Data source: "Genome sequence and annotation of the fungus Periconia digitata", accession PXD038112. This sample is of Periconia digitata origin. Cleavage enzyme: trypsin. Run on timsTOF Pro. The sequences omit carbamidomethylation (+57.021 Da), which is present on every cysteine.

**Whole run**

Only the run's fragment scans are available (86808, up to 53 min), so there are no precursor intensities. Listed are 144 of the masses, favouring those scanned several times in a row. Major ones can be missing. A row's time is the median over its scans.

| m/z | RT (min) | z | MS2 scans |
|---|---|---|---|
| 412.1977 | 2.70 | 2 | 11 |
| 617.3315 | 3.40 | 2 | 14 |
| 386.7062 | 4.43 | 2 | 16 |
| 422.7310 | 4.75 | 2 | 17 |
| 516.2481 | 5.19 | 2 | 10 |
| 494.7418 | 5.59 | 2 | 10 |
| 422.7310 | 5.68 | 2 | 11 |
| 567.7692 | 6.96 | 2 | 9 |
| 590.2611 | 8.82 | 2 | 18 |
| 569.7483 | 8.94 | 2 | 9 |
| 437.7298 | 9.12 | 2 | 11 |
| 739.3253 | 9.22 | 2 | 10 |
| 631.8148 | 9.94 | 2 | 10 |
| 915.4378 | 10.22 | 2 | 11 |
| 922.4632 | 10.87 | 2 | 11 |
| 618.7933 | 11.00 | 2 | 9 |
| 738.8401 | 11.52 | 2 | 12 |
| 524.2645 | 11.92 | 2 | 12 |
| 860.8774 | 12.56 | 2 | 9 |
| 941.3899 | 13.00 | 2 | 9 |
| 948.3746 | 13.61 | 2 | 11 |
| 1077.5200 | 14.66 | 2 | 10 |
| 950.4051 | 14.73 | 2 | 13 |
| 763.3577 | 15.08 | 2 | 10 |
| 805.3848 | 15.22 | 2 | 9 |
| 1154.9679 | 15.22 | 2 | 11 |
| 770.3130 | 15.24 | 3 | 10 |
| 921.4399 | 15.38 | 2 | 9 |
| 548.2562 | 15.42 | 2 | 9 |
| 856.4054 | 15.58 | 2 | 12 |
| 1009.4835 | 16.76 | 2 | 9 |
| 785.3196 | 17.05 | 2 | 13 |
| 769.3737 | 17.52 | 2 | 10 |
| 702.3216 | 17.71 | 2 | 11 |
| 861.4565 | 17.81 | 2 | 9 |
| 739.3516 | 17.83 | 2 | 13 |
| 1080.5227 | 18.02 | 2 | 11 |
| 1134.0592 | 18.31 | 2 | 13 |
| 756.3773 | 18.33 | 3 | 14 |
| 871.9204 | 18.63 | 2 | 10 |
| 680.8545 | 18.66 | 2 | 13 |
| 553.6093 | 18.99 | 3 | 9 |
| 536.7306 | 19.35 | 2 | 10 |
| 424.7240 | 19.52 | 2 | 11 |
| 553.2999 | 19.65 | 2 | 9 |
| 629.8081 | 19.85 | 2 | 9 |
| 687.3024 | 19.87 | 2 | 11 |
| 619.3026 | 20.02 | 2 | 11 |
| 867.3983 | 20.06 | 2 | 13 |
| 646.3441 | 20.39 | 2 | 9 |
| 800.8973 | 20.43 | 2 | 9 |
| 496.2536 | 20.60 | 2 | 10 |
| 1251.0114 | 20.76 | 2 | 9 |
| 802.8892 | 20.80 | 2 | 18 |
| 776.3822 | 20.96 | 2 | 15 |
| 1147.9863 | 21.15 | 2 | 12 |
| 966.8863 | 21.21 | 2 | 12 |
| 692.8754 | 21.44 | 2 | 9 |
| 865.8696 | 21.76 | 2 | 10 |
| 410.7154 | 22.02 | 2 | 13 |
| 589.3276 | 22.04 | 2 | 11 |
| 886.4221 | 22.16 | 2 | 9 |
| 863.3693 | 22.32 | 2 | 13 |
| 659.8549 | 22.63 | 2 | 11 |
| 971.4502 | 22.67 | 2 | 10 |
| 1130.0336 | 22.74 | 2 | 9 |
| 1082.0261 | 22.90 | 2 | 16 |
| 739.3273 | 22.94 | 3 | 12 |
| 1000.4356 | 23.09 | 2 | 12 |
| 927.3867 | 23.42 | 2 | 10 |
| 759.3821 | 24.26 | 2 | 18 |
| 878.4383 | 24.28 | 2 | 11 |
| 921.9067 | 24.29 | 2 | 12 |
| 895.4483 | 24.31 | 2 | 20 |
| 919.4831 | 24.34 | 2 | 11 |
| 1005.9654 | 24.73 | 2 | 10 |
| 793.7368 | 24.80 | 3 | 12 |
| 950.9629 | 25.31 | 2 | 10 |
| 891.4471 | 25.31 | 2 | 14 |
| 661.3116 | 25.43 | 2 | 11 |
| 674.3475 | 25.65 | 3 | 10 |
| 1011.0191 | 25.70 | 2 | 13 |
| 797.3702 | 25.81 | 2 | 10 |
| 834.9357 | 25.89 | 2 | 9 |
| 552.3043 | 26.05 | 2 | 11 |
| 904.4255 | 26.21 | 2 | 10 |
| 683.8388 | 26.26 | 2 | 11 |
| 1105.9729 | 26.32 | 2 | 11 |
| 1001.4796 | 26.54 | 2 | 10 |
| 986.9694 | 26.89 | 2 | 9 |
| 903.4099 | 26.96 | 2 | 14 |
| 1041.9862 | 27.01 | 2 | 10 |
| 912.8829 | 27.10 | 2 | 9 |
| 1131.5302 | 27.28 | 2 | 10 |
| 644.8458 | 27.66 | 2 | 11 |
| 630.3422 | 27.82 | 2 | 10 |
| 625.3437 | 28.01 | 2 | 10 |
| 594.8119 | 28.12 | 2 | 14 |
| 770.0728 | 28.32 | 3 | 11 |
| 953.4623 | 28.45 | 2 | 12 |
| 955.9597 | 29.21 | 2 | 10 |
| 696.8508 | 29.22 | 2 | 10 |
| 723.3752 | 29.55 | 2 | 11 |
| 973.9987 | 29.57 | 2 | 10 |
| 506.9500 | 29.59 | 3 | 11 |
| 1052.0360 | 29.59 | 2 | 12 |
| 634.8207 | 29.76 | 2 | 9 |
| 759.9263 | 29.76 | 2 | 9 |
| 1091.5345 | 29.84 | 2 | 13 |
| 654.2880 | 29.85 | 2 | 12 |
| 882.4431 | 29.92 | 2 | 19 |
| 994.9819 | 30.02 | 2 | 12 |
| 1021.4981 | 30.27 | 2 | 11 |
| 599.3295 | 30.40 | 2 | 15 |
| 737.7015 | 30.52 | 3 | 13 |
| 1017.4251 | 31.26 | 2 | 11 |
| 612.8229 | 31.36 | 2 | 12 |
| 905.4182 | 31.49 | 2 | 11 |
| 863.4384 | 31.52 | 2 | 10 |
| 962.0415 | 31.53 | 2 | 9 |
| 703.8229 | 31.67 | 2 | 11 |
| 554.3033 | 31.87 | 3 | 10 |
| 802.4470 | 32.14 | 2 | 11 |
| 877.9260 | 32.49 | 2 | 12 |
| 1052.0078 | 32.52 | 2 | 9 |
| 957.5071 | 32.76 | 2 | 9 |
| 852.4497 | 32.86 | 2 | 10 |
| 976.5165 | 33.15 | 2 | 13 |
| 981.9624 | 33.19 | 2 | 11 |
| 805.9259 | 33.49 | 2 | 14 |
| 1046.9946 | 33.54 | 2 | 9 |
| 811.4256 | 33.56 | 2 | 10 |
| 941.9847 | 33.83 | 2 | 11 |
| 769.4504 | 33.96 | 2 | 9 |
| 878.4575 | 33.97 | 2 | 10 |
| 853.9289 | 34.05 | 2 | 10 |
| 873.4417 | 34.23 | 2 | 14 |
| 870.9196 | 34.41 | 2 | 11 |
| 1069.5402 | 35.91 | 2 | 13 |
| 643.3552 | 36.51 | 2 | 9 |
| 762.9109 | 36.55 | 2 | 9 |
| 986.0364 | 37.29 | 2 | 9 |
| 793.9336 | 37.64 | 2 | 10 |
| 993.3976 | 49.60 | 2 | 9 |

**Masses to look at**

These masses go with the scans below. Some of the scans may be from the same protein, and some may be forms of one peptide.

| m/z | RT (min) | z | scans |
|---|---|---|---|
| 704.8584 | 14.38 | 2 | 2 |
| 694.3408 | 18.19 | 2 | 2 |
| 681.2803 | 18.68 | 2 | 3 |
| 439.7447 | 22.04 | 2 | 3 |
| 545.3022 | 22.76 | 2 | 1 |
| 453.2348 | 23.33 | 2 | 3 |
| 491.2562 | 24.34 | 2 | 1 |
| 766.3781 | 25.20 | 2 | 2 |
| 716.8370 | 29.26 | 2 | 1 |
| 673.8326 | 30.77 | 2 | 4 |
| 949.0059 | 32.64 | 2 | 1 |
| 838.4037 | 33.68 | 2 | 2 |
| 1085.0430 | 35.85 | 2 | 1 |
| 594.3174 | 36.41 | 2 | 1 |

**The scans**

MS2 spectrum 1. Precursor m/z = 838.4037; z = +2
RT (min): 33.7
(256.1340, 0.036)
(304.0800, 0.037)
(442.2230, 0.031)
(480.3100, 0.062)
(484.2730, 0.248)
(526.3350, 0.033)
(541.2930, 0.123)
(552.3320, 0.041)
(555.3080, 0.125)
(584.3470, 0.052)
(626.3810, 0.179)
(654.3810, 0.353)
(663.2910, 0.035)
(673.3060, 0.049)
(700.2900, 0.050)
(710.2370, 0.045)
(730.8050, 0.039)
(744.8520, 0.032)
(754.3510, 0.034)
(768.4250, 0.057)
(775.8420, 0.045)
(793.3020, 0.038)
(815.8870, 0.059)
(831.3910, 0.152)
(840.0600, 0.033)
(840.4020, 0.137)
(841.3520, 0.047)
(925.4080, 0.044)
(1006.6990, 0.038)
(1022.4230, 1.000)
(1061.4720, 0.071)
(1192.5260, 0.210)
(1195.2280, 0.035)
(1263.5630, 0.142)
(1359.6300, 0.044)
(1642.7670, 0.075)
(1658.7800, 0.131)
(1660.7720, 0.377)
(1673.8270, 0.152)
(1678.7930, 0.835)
Identified fragments: 1022.4230 is y8, 1192.5260 is y10 +GL, 1263.5630 is y11 +A, 484.2730 is b5, 541.2930 is b6 +G, 654.3810 is b7 +L, 1359.6300 is y12-17, 626.3810 is a7
First choice: AVELAGLPFDEEEEK (confidence 0.90)
From: ELYS-like domain-containing protein (PDIGIT_LOCUS12060, A0A9W4UP78)

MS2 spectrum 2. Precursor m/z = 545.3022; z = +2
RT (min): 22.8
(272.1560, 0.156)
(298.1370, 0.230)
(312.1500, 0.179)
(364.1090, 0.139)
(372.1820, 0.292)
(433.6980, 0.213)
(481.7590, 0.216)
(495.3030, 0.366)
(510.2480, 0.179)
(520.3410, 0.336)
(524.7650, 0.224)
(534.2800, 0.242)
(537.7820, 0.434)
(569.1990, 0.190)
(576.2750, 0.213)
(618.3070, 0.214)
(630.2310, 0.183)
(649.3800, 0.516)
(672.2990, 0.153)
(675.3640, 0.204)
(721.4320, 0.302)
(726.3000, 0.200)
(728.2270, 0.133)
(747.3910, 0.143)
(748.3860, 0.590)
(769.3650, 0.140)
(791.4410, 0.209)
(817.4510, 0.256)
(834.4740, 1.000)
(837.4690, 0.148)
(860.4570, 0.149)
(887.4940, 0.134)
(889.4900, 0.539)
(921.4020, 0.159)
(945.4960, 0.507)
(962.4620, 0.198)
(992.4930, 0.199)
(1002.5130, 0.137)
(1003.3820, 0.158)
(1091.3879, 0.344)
Identified fragments: -
First choice: not identified

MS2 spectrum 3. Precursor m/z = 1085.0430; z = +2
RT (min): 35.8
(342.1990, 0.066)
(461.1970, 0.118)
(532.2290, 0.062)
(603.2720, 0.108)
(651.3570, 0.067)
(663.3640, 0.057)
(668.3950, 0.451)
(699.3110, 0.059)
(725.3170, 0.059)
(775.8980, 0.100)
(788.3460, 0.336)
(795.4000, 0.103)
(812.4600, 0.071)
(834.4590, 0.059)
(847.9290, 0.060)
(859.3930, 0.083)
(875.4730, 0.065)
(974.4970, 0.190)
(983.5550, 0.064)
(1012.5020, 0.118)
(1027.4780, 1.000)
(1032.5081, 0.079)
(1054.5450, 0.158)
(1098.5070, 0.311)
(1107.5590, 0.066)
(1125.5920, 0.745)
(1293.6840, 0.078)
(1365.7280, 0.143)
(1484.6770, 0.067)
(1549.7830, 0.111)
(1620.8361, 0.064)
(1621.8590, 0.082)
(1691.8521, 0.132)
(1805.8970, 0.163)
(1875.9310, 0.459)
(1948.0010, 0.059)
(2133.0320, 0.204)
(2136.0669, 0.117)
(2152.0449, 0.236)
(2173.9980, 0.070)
Identified fragments: -
First choice: not identified

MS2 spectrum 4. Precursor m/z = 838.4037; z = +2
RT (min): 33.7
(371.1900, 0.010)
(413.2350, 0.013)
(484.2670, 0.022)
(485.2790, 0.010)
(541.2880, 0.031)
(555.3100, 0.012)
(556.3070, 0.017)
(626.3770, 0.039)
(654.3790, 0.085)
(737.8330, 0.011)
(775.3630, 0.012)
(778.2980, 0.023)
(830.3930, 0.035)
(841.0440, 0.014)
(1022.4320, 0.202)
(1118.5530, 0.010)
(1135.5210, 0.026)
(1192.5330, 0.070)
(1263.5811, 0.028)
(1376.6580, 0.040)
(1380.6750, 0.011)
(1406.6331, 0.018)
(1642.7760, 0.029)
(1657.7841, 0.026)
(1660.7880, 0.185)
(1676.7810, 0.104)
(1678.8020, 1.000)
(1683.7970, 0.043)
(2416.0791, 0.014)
Same precursor as scan 1 and at about the same time. Recurring here: scan 1's b5, b6, b7, y8, y10 and y11.
Identified fragments: 778.2980 is y6, 1022.4320 is y8 +PF, 1135.5210 is y9 +L, 1192.5330 is y10 +G, 1263.5811 is y11 +A, 1376.6580 is y12 +L, 413.2350 is b4, 484.2670 is b5 +A, 541.2880 is b6 +G, 654.3790 is b7 +L, 371.1900 is ELAG internal
First choice: AVELAGLPFDEEEEK (confidence 0.90)
From: ELYS-like domain-containing protein (PDIGIT_LOCUS12060, A0A9W4UP78)

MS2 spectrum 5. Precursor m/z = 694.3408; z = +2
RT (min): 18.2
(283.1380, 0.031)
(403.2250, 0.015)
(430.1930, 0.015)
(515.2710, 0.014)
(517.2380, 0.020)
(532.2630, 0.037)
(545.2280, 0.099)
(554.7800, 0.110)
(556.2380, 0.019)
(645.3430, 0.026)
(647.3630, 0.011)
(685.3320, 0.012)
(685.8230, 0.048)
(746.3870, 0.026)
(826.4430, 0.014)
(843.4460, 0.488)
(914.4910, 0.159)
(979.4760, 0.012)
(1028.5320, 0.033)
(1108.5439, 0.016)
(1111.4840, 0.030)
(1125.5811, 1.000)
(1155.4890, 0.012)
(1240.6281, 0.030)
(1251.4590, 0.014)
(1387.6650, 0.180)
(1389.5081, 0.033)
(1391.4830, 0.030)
Identified fragments: 403.2250 is y3 +QQK, 532.2630 is y4 +E, 645.3430 is y5 +I, 746.3870 is y6 +T, 843.4460 is y7 +P, 914.4910 is y8 +A, 1028.5320 is y9 +N, 1125.5811 is y10 +P, 1240.6281 is y11 +D, 545.2280 is b5, 826.4430 is y7-17, 1108.5439 is y10-17, 554.7800 is y10-17(2+), 517.2380 is a5, 685.3320 is precursor-18(2+), 685.8230 is precursor-17(2+), 1387.6650 is precursor, 283.1380 is PNA internal
First choice: FDPNAPTIEQQK (confidence 0.99)
From: CAP-Gly domain-containing protein (PDIGIT_LOCUS4239, A0A9W4UAK5)

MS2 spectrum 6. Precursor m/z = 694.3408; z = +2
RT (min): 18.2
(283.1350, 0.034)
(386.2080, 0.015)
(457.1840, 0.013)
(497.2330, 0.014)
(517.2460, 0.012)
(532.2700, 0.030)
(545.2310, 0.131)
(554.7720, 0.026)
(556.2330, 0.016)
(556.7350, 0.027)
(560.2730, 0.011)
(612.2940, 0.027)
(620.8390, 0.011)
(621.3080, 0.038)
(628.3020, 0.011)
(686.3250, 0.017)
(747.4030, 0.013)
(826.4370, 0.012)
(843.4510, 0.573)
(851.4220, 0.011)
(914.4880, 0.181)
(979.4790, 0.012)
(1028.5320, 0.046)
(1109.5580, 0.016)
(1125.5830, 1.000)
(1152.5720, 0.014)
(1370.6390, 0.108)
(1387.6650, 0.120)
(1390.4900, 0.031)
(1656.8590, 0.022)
Same precursor as scan 5 and at about the same time. Recurring here: that scan's b5, y4, y7, y8, y9 and y10.
Identified fragments: 532.2700 is y4, 843.4510 is y7 +PTI, 914.4880 is y8 +A, 1028.5320 is y9 +N, 1125.5830 is y10 +P, 545.2310 is b5, 612.2940 is y11-17(2+)
First choice: FDPNAPTIEQQK (confidence 0.90)
From: CAP-Gly domain-containing protein (PDIGIT_LOCUS4239, A0A9W4UAK5)

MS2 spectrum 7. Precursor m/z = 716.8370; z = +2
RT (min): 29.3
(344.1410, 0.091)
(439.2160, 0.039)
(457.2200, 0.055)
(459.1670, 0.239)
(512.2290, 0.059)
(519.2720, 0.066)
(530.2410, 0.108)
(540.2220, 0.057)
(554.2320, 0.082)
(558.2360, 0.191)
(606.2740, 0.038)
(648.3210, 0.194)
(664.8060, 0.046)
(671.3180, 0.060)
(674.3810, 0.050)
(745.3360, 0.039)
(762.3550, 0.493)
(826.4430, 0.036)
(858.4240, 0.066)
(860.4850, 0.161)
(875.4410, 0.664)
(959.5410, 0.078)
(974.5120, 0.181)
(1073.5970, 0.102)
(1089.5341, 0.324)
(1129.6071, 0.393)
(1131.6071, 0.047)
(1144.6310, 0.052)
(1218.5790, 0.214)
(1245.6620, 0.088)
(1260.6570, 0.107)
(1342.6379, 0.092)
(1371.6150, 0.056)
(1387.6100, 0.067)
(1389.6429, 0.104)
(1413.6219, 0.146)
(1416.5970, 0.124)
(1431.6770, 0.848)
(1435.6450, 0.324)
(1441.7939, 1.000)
Identified fragments: 519.2720 is y5, 648.3210 is y6 +E, 762.3550 is y7 +N, 875.4410 is y8 +L, 974.5120 is y9 +V, 1089.5341 is y10 +D, 1218.5790 is y11 +E, 344.1410 is b3 +DVE, 459.1670 is b4 +D, 558.2360 is b5 +V, 671.3180 is b6 +L, 745.3360 is y7-17, 858.4240 is y8-17, 540.2220 is b5-18, 530.2410 is a5
First choice: DVEDVLNEDVSAK (confidence 0.99)
From: RNA-binding S4 domain-containing protein (PDIGIT_LOCUS275, A0A9W4XD06)

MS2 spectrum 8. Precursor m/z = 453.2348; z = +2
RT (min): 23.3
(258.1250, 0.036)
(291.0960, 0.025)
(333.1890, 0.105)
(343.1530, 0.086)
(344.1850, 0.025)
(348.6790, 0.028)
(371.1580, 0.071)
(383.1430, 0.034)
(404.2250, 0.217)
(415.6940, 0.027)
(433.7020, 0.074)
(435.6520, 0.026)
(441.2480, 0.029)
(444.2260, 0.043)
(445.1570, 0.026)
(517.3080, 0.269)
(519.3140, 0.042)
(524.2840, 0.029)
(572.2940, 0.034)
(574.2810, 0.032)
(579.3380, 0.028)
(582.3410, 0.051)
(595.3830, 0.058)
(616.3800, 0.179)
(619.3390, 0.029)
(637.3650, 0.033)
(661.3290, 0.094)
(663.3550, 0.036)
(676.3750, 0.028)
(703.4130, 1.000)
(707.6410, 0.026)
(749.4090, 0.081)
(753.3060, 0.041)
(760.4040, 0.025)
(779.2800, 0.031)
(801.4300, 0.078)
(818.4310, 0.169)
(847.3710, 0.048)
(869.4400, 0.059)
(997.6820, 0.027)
Identified fragments: 333.1890 is y2 +WK, 404.2250 is y3 +A, 517.3080 is y4 +L, 616.3800 is y5 +V, 703.4130 is y6 +S, 818.4310 is y7 +D, 444.2260 is precursor-18(2+)
First choice: SDSVLAWK (confidence 0.99)
From: CAP-Gly domain-containing protein (PDIGIT_LOCUS4239, A0A9W4UAK5)

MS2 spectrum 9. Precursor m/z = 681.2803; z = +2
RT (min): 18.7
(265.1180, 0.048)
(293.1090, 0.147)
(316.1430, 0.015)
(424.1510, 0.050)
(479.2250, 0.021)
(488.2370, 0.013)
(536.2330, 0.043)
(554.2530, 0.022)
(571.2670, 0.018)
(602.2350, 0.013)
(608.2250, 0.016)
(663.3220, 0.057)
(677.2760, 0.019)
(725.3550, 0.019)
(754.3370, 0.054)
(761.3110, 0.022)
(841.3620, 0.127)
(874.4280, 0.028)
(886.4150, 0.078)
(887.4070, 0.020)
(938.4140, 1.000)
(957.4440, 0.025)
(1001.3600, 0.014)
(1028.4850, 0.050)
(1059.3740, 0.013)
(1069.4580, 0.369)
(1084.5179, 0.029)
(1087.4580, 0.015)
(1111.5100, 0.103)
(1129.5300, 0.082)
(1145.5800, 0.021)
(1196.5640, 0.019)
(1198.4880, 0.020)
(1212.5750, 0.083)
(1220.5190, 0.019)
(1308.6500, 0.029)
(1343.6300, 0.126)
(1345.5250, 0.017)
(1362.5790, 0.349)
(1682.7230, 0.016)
Identified fragments: 554.2530 is y4, 754.3370 is y6 +AE, 841.3620 is y7 +S, 938.4140 is y8 +P, 1069.4580 is y9 +M, 1198.4880 is y10 +E, 293.1090 is b2 +YE, 424.1510 is b3 +M, 608.2250 is b5 +PS, 536.2330 is y4-18, 265.1180 is a2, 677.2760 is PSAEYE internal
First choice: YEMPSAEYESR (confidence 0.99)
From: CAP-Gly domain-containing protein (PDIGIT_LOCUS4239, A0A9W4UAK5)

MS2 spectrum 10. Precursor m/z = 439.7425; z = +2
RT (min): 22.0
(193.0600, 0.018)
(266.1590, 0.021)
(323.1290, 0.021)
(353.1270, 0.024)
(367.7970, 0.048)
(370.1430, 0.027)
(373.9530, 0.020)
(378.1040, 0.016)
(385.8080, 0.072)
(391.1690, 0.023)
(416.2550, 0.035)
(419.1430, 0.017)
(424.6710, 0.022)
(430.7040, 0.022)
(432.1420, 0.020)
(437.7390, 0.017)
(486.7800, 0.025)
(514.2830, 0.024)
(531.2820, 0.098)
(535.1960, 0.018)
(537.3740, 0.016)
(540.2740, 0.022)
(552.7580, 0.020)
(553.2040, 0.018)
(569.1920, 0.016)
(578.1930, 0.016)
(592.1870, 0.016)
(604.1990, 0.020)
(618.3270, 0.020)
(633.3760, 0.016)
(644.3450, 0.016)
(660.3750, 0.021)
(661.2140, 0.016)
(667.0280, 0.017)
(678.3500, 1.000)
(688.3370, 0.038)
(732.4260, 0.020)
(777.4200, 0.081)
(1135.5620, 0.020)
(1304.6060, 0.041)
Identified fragments: 416.2550 is y3 +QIR, 531.2820 is y4 +D, 678.3500 is y5 +F, 777.4200 is y6 +V
First choice: TVFDQIR (confidence 0.35)
From: Enhancer of mRNA-decapping protein 3 (PDIGIT_LOCUS5811, A0A9W4XPM3), if the peptide is right

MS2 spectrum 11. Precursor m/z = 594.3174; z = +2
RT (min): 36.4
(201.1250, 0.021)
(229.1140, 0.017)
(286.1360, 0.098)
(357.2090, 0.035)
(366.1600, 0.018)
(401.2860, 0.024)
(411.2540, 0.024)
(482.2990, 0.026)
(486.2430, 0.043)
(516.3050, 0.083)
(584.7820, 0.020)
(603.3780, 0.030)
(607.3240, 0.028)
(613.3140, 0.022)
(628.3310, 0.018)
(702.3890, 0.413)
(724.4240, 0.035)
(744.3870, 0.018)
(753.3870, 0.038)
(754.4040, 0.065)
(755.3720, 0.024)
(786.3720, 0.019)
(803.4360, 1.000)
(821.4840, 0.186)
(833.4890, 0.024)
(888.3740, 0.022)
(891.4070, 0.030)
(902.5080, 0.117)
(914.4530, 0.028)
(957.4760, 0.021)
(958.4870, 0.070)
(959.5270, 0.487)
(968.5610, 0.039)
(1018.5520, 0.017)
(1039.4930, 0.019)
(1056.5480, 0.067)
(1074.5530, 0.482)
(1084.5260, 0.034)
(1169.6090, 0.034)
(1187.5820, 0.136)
Identified fragments: 401.2860 is y3 +LLR, 516.3050 is y4 +D, 702.3890 is y5 +W, 803.4360 is y6 +T, 902.5080 is y7 +V, 959.5270 is y8 +G, 1074.5530 is y9 +D, 229.1140 is b2 +ID, 286.1360 is b3 +G, 1056.5480 is y9-18, 201.1250 is a2
First choice: IDGVTWDLLR (confidence 0.99)
From: ELYS-like domain-containing protein (PDIGIT_LOCUS12060, A0A9W4UP78)

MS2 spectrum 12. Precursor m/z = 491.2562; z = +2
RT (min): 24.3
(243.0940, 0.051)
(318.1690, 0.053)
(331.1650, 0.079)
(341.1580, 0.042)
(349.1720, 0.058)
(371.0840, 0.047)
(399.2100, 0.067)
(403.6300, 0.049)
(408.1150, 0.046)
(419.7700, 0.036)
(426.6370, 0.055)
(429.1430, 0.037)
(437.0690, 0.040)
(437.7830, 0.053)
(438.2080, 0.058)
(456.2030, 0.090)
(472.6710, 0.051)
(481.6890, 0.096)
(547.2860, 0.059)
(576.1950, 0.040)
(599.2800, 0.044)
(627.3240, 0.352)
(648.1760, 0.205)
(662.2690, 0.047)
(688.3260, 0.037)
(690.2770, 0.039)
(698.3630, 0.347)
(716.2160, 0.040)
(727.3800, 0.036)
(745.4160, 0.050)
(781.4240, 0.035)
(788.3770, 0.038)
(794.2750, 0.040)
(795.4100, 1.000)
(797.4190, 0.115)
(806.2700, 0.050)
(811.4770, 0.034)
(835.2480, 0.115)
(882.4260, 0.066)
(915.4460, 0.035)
Identified fragments: 627.3240 is y5, 698.3630 is y6 +A, 795.4100 is y7 +P
First choice: VSPAWTLAH (confidence 0.40)
From: CAP-Gly domain-containing protein (PDIGIT_LOCUS4239, A0A9W4UAK5), if the peptide is right

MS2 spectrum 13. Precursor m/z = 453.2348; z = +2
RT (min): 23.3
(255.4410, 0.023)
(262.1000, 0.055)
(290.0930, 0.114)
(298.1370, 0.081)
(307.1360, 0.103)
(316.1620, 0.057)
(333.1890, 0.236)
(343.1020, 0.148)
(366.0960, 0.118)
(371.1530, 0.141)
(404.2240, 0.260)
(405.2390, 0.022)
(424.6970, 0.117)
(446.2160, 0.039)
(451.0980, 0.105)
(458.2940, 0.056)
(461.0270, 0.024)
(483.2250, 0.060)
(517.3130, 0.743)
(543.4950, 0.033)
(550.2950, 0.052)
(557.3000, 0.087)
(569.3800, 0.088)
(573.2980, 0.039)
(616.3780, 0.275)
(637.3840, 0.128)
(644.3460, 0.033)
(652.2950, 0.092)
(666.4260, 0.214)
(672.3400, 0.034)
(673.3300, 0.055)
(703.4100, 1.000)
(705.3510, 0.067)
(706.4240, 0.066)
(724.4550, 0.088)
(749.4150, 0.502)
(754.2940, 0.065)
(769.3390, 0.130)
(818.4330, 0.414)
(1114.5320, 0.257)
Same precursor as scan 8 and at about the same time. Shared peaks include scan 8's y2, y3, y4, y5, y6 and y7.
Identified fragments: 333.1890 is y2 +WK, 404.2240 is y3 +A, 517.3130 is y4 +L, 616.3780 is y5 +V, 703.4100 is y6 +S, 818.4330 is y7 +D, 290.0930 is b3 +SDS, 573.2980 is b6 +VLA, 316.1620 is y2-17, 371.1530 is b4-18, 262.1000 is a3
First choice: SDSVLAWK (confidence 0.99)
From: CAP-Gly domain-containing protein (PDIGIT_LOCUS4239, A0A9W4UAK5)

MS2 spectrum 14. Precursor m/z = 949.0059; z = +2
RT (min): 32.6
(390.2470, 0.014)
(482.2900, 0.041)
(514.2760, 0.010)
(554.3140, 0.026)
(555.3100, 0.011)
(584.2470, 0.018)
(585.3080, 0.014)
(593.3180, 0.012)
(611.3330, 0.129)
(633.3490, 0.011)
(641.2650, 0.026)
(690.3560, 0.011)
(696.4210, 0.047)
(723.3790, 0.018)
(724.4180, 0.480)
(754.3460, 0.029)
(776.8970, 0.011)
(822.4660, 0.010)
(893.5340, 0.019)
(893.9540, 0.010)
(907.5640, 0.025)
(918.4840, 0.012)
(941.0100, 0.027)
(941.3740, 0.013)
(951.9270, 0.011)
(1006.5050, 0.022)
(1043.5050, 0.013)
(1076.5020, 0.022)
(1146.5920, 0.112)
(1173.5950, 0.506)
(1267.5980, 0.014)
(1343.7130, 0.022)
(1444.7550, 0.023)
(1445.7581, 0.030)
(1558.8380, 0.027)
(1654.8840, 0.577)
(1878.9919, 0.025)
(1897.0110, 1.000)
Identified fragments: 918.4840 is y7, 1173.5950 is y10 +PAS, 1343.7130 is y12 +GI, 1444.7550 is y13 +T, 1654.8840 is y15 +PI, 554.3140 is b5, 611.3330 is b6 +G, 724.4180 is b7 +I, 593.3180 is b6-18, 696.4210 is a7, 1897.0110 is precursor, 482.2900 is PITGI internal, 1445.7581 is y13 M+1
First choice: LEPITGIPASCQQLTLR (confidence 0.90)
From: CAP-Gly domain-containing protein (PDIGIT_LOCUS4239, A0A9W4UAK5)

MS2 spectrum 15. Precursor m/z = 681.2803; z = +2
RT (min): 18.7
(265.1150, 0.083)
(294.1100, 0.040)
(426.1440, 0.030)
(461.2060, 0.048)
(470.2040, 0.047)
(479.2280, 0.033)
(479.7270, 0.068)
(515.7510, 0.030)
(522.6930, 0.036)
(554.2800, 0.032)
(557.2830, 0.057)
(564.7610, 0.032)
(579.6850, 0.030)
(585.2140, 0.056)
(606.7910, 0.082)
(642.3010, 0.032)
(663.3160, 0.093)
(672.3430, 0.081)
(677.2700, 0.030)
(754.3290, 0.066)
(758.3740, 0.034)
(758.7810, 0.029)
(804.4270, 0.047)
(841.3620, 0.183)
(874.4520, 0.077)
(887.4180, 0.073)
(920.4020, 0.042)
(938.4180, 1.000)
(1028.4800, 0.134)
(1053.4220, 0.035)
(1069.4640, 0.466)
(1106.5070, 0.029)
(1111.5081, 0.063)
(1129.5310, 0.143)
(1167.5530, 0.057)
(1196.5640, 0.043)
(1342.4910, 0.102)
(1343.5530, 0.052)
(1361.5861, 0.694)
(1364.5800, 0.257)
Same precursor as scan 9 and at about the same time. Recurring here: that scan's y6, y7, y8 and y9.
Identified fragments: 754.3290 is y6, 841.3620 is y7 +S, 938.4180 is y8 +P, 1069.4640 is y9 +M, 920.4020 is y8-18, 461.2060 is y8-17(2+), 265.1150 is a2
First choice: YEMPSAEYESR (confidence 0.90)
From: CAP-Gly domain-containing protein (PDIGIT_LOCUS4239, A0A9W4UAK5)

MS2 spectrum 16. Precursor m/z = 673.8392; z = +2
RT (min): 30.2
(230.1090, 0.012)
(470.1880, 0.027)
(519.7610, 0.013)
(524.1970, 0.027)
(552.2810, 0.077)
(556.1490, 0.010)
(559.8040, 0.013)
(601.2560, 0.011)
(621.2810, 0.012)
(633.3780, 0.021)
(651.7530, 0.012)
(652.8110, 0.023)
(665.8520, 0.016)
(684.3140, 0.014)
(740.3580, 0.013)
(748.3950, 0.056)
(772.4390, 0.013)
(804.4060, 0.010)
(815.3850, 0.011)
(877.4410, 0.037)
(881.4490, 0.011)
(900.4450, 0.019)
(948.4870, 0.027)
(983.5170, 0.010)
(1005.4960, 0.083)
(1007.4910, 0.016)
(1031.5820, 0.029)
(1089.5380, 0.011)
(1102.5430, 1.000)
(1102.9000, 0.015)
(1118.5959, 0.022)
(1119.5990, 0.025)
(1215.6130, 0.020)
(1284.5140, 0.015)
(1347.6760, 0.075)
Identified fragments: 633.3780 is y5, 748.3950 is y6 +D, 877.4410 is y7 +E, 948.4870 is y8 +A, 1005.4960 is y9 +G, 1102.5430 is y10 +P, 1215.6130 is y11 +L, 470.1880 is PGAED internal
First choice: MLPGAEDTIIMR (confidence 0.99)
From: ELYS-like domain-containing protein (PDIGIT_LOCUS12060, A0A9W4UP78)

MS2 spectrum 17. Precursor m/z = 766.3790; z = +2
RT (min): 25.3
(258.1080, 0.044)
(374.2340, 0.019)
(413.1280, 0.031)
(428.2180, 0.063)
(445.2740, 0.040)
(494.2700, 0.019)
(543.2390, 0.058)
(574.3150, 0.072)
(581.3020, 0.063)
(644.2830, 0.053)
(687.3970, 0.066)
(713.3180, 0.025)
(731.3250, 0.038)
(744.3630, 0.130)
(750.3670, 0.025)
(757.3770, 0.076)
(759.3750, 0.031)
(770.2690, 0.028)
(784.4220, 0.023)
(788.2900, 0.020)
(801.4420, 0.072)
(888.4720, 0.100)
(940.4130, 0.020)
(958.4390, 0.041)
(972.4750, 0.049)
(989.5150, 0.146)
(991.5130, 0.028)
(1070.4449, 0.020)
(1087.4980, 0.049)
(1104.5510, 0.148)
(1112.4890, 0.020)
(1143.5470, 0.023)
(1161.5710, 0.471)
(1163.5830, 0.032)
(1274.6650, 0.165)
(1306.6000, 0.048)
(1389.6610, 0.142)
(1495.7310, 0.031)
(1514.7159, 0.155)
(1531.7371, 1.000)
Identified fragments: 374.2340 is y3 +NLK, 1274.6650 is y10, 258.1080 is b2 +QE, 644.2830 is b5 +EEK, 757.3770 is precursor-18(2+)
First choice: QEEEKTRQENLK (confidence 0.35)
From: Uncharacterized protein (PDIGIT_LOCUS8420, A0A9W4UG56), if the peptide is right

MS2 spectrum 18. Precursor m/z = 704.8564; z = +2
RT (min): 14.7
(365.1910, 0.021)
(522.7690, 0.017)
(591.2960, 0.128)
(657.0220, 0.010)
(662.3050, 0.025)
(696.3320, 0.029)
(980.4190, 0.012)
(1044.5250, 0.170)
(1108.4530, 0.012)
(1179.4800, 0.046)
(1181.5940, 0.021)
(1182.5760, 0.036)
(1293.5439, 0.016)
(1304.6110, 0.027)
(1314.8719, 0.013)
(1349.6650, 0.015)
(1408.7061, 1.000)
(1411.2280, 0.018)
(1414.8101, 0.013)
Identified fragments: 1044.5250 is y9, 522.7690 is y9(2+), 1181.5940 is y10 +H, 591.2960 is y10(2+), 365.1910 is b3 +NLH, 1408.7061 is precursor
First choice: NLHPTENVLESR (confidence 0.60)
From: Enhancer of mRNA-decapping protein 3 (PDIGIT_LOCUS5811, A0A9W4XPM3), if the peptide is right

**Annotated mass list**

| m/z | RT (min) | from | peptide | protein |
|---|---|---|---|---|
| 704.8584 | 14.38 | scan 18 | NLHPTENVLESR (uncertain) | Enhancer of mRNA-decapping protein 3 (A0A9W4XPM3), if the peptide is right |
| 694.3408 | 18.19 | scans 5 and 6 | FDPNAPTIEQQK | CAP-Gly domain-containing protein (A0A9W4UAK5) |
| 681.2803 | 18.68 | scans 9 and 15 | YEMPSAEYESR | CAP-Gly domain-containing protein (A0A9W4UAK5) |
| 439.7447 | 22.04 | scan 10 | TVFDQIR (only a guess) | Enhancer of mRNA-decapping protein 3 (A0A9W4XPM3), if the peptide is right |
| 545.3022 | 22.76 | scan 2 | unknown | - |
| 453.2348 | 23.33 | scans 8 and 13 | SDSVLAWK | CAP-Gly domain-containing protein (A0A9W4UAK5) |
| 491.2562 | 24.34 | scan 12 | VSPAWTLAH (only a guess) | CAP-Gly domain-containing protein (A0A9W4UAK5), if the peptide is right |
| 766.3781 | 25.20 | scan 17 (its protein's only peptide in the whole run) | QEEEKTRQENLK (only a guess) | Uncharacterized protein (A0A9W4UG56), if the peptide is right (rests on one peptide) |
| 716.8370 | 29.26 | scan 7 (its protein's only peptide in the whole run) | DVEDVLNEDVSAK | RNA-binding S4 domain-containing protein (A0A9W4XD06) (rests on one peptide) |
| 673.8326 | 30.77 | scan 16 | MLPGAEDTIIMR | ELYS-like domain-containing protein (A0A9W4UP78) |
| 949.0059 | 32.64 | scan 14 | LEPITGIPASCQQLTLR | CAP-Gly domain-containing protein (A0A9W4UAK5) |
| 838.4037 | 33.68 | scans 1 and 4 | AVELAGLPFDEEEEK | ELYS-like domain-containing protein (A0A9W4UP78) |
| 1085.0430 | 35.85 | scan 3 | unknown | - |
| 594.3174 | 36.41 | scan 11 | IDGVTWDLLR | ELYS-like domain-containing protein (A0A9W4UP78) |

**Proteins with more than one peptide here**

- Scans 1, 4, 11 and 16: 3 peptides of ELYS-like domain-containing protein (PDIGIT_LOCUS12060, A0A9W4UP78). These scans cover residues 246-260, 273-284 and 305-314 of its 332 residues.
- Scans 5, 6, 8, 9, 13, 14 and 15: 4 peptides of CAP-Gly domain-containing protein (PDIGIT_LOCUS4239, A0A9W4UAK5). These scans cover residues 130-146, 199-217 and 225-236 of its 338 residues. Scan 12 may belong here too.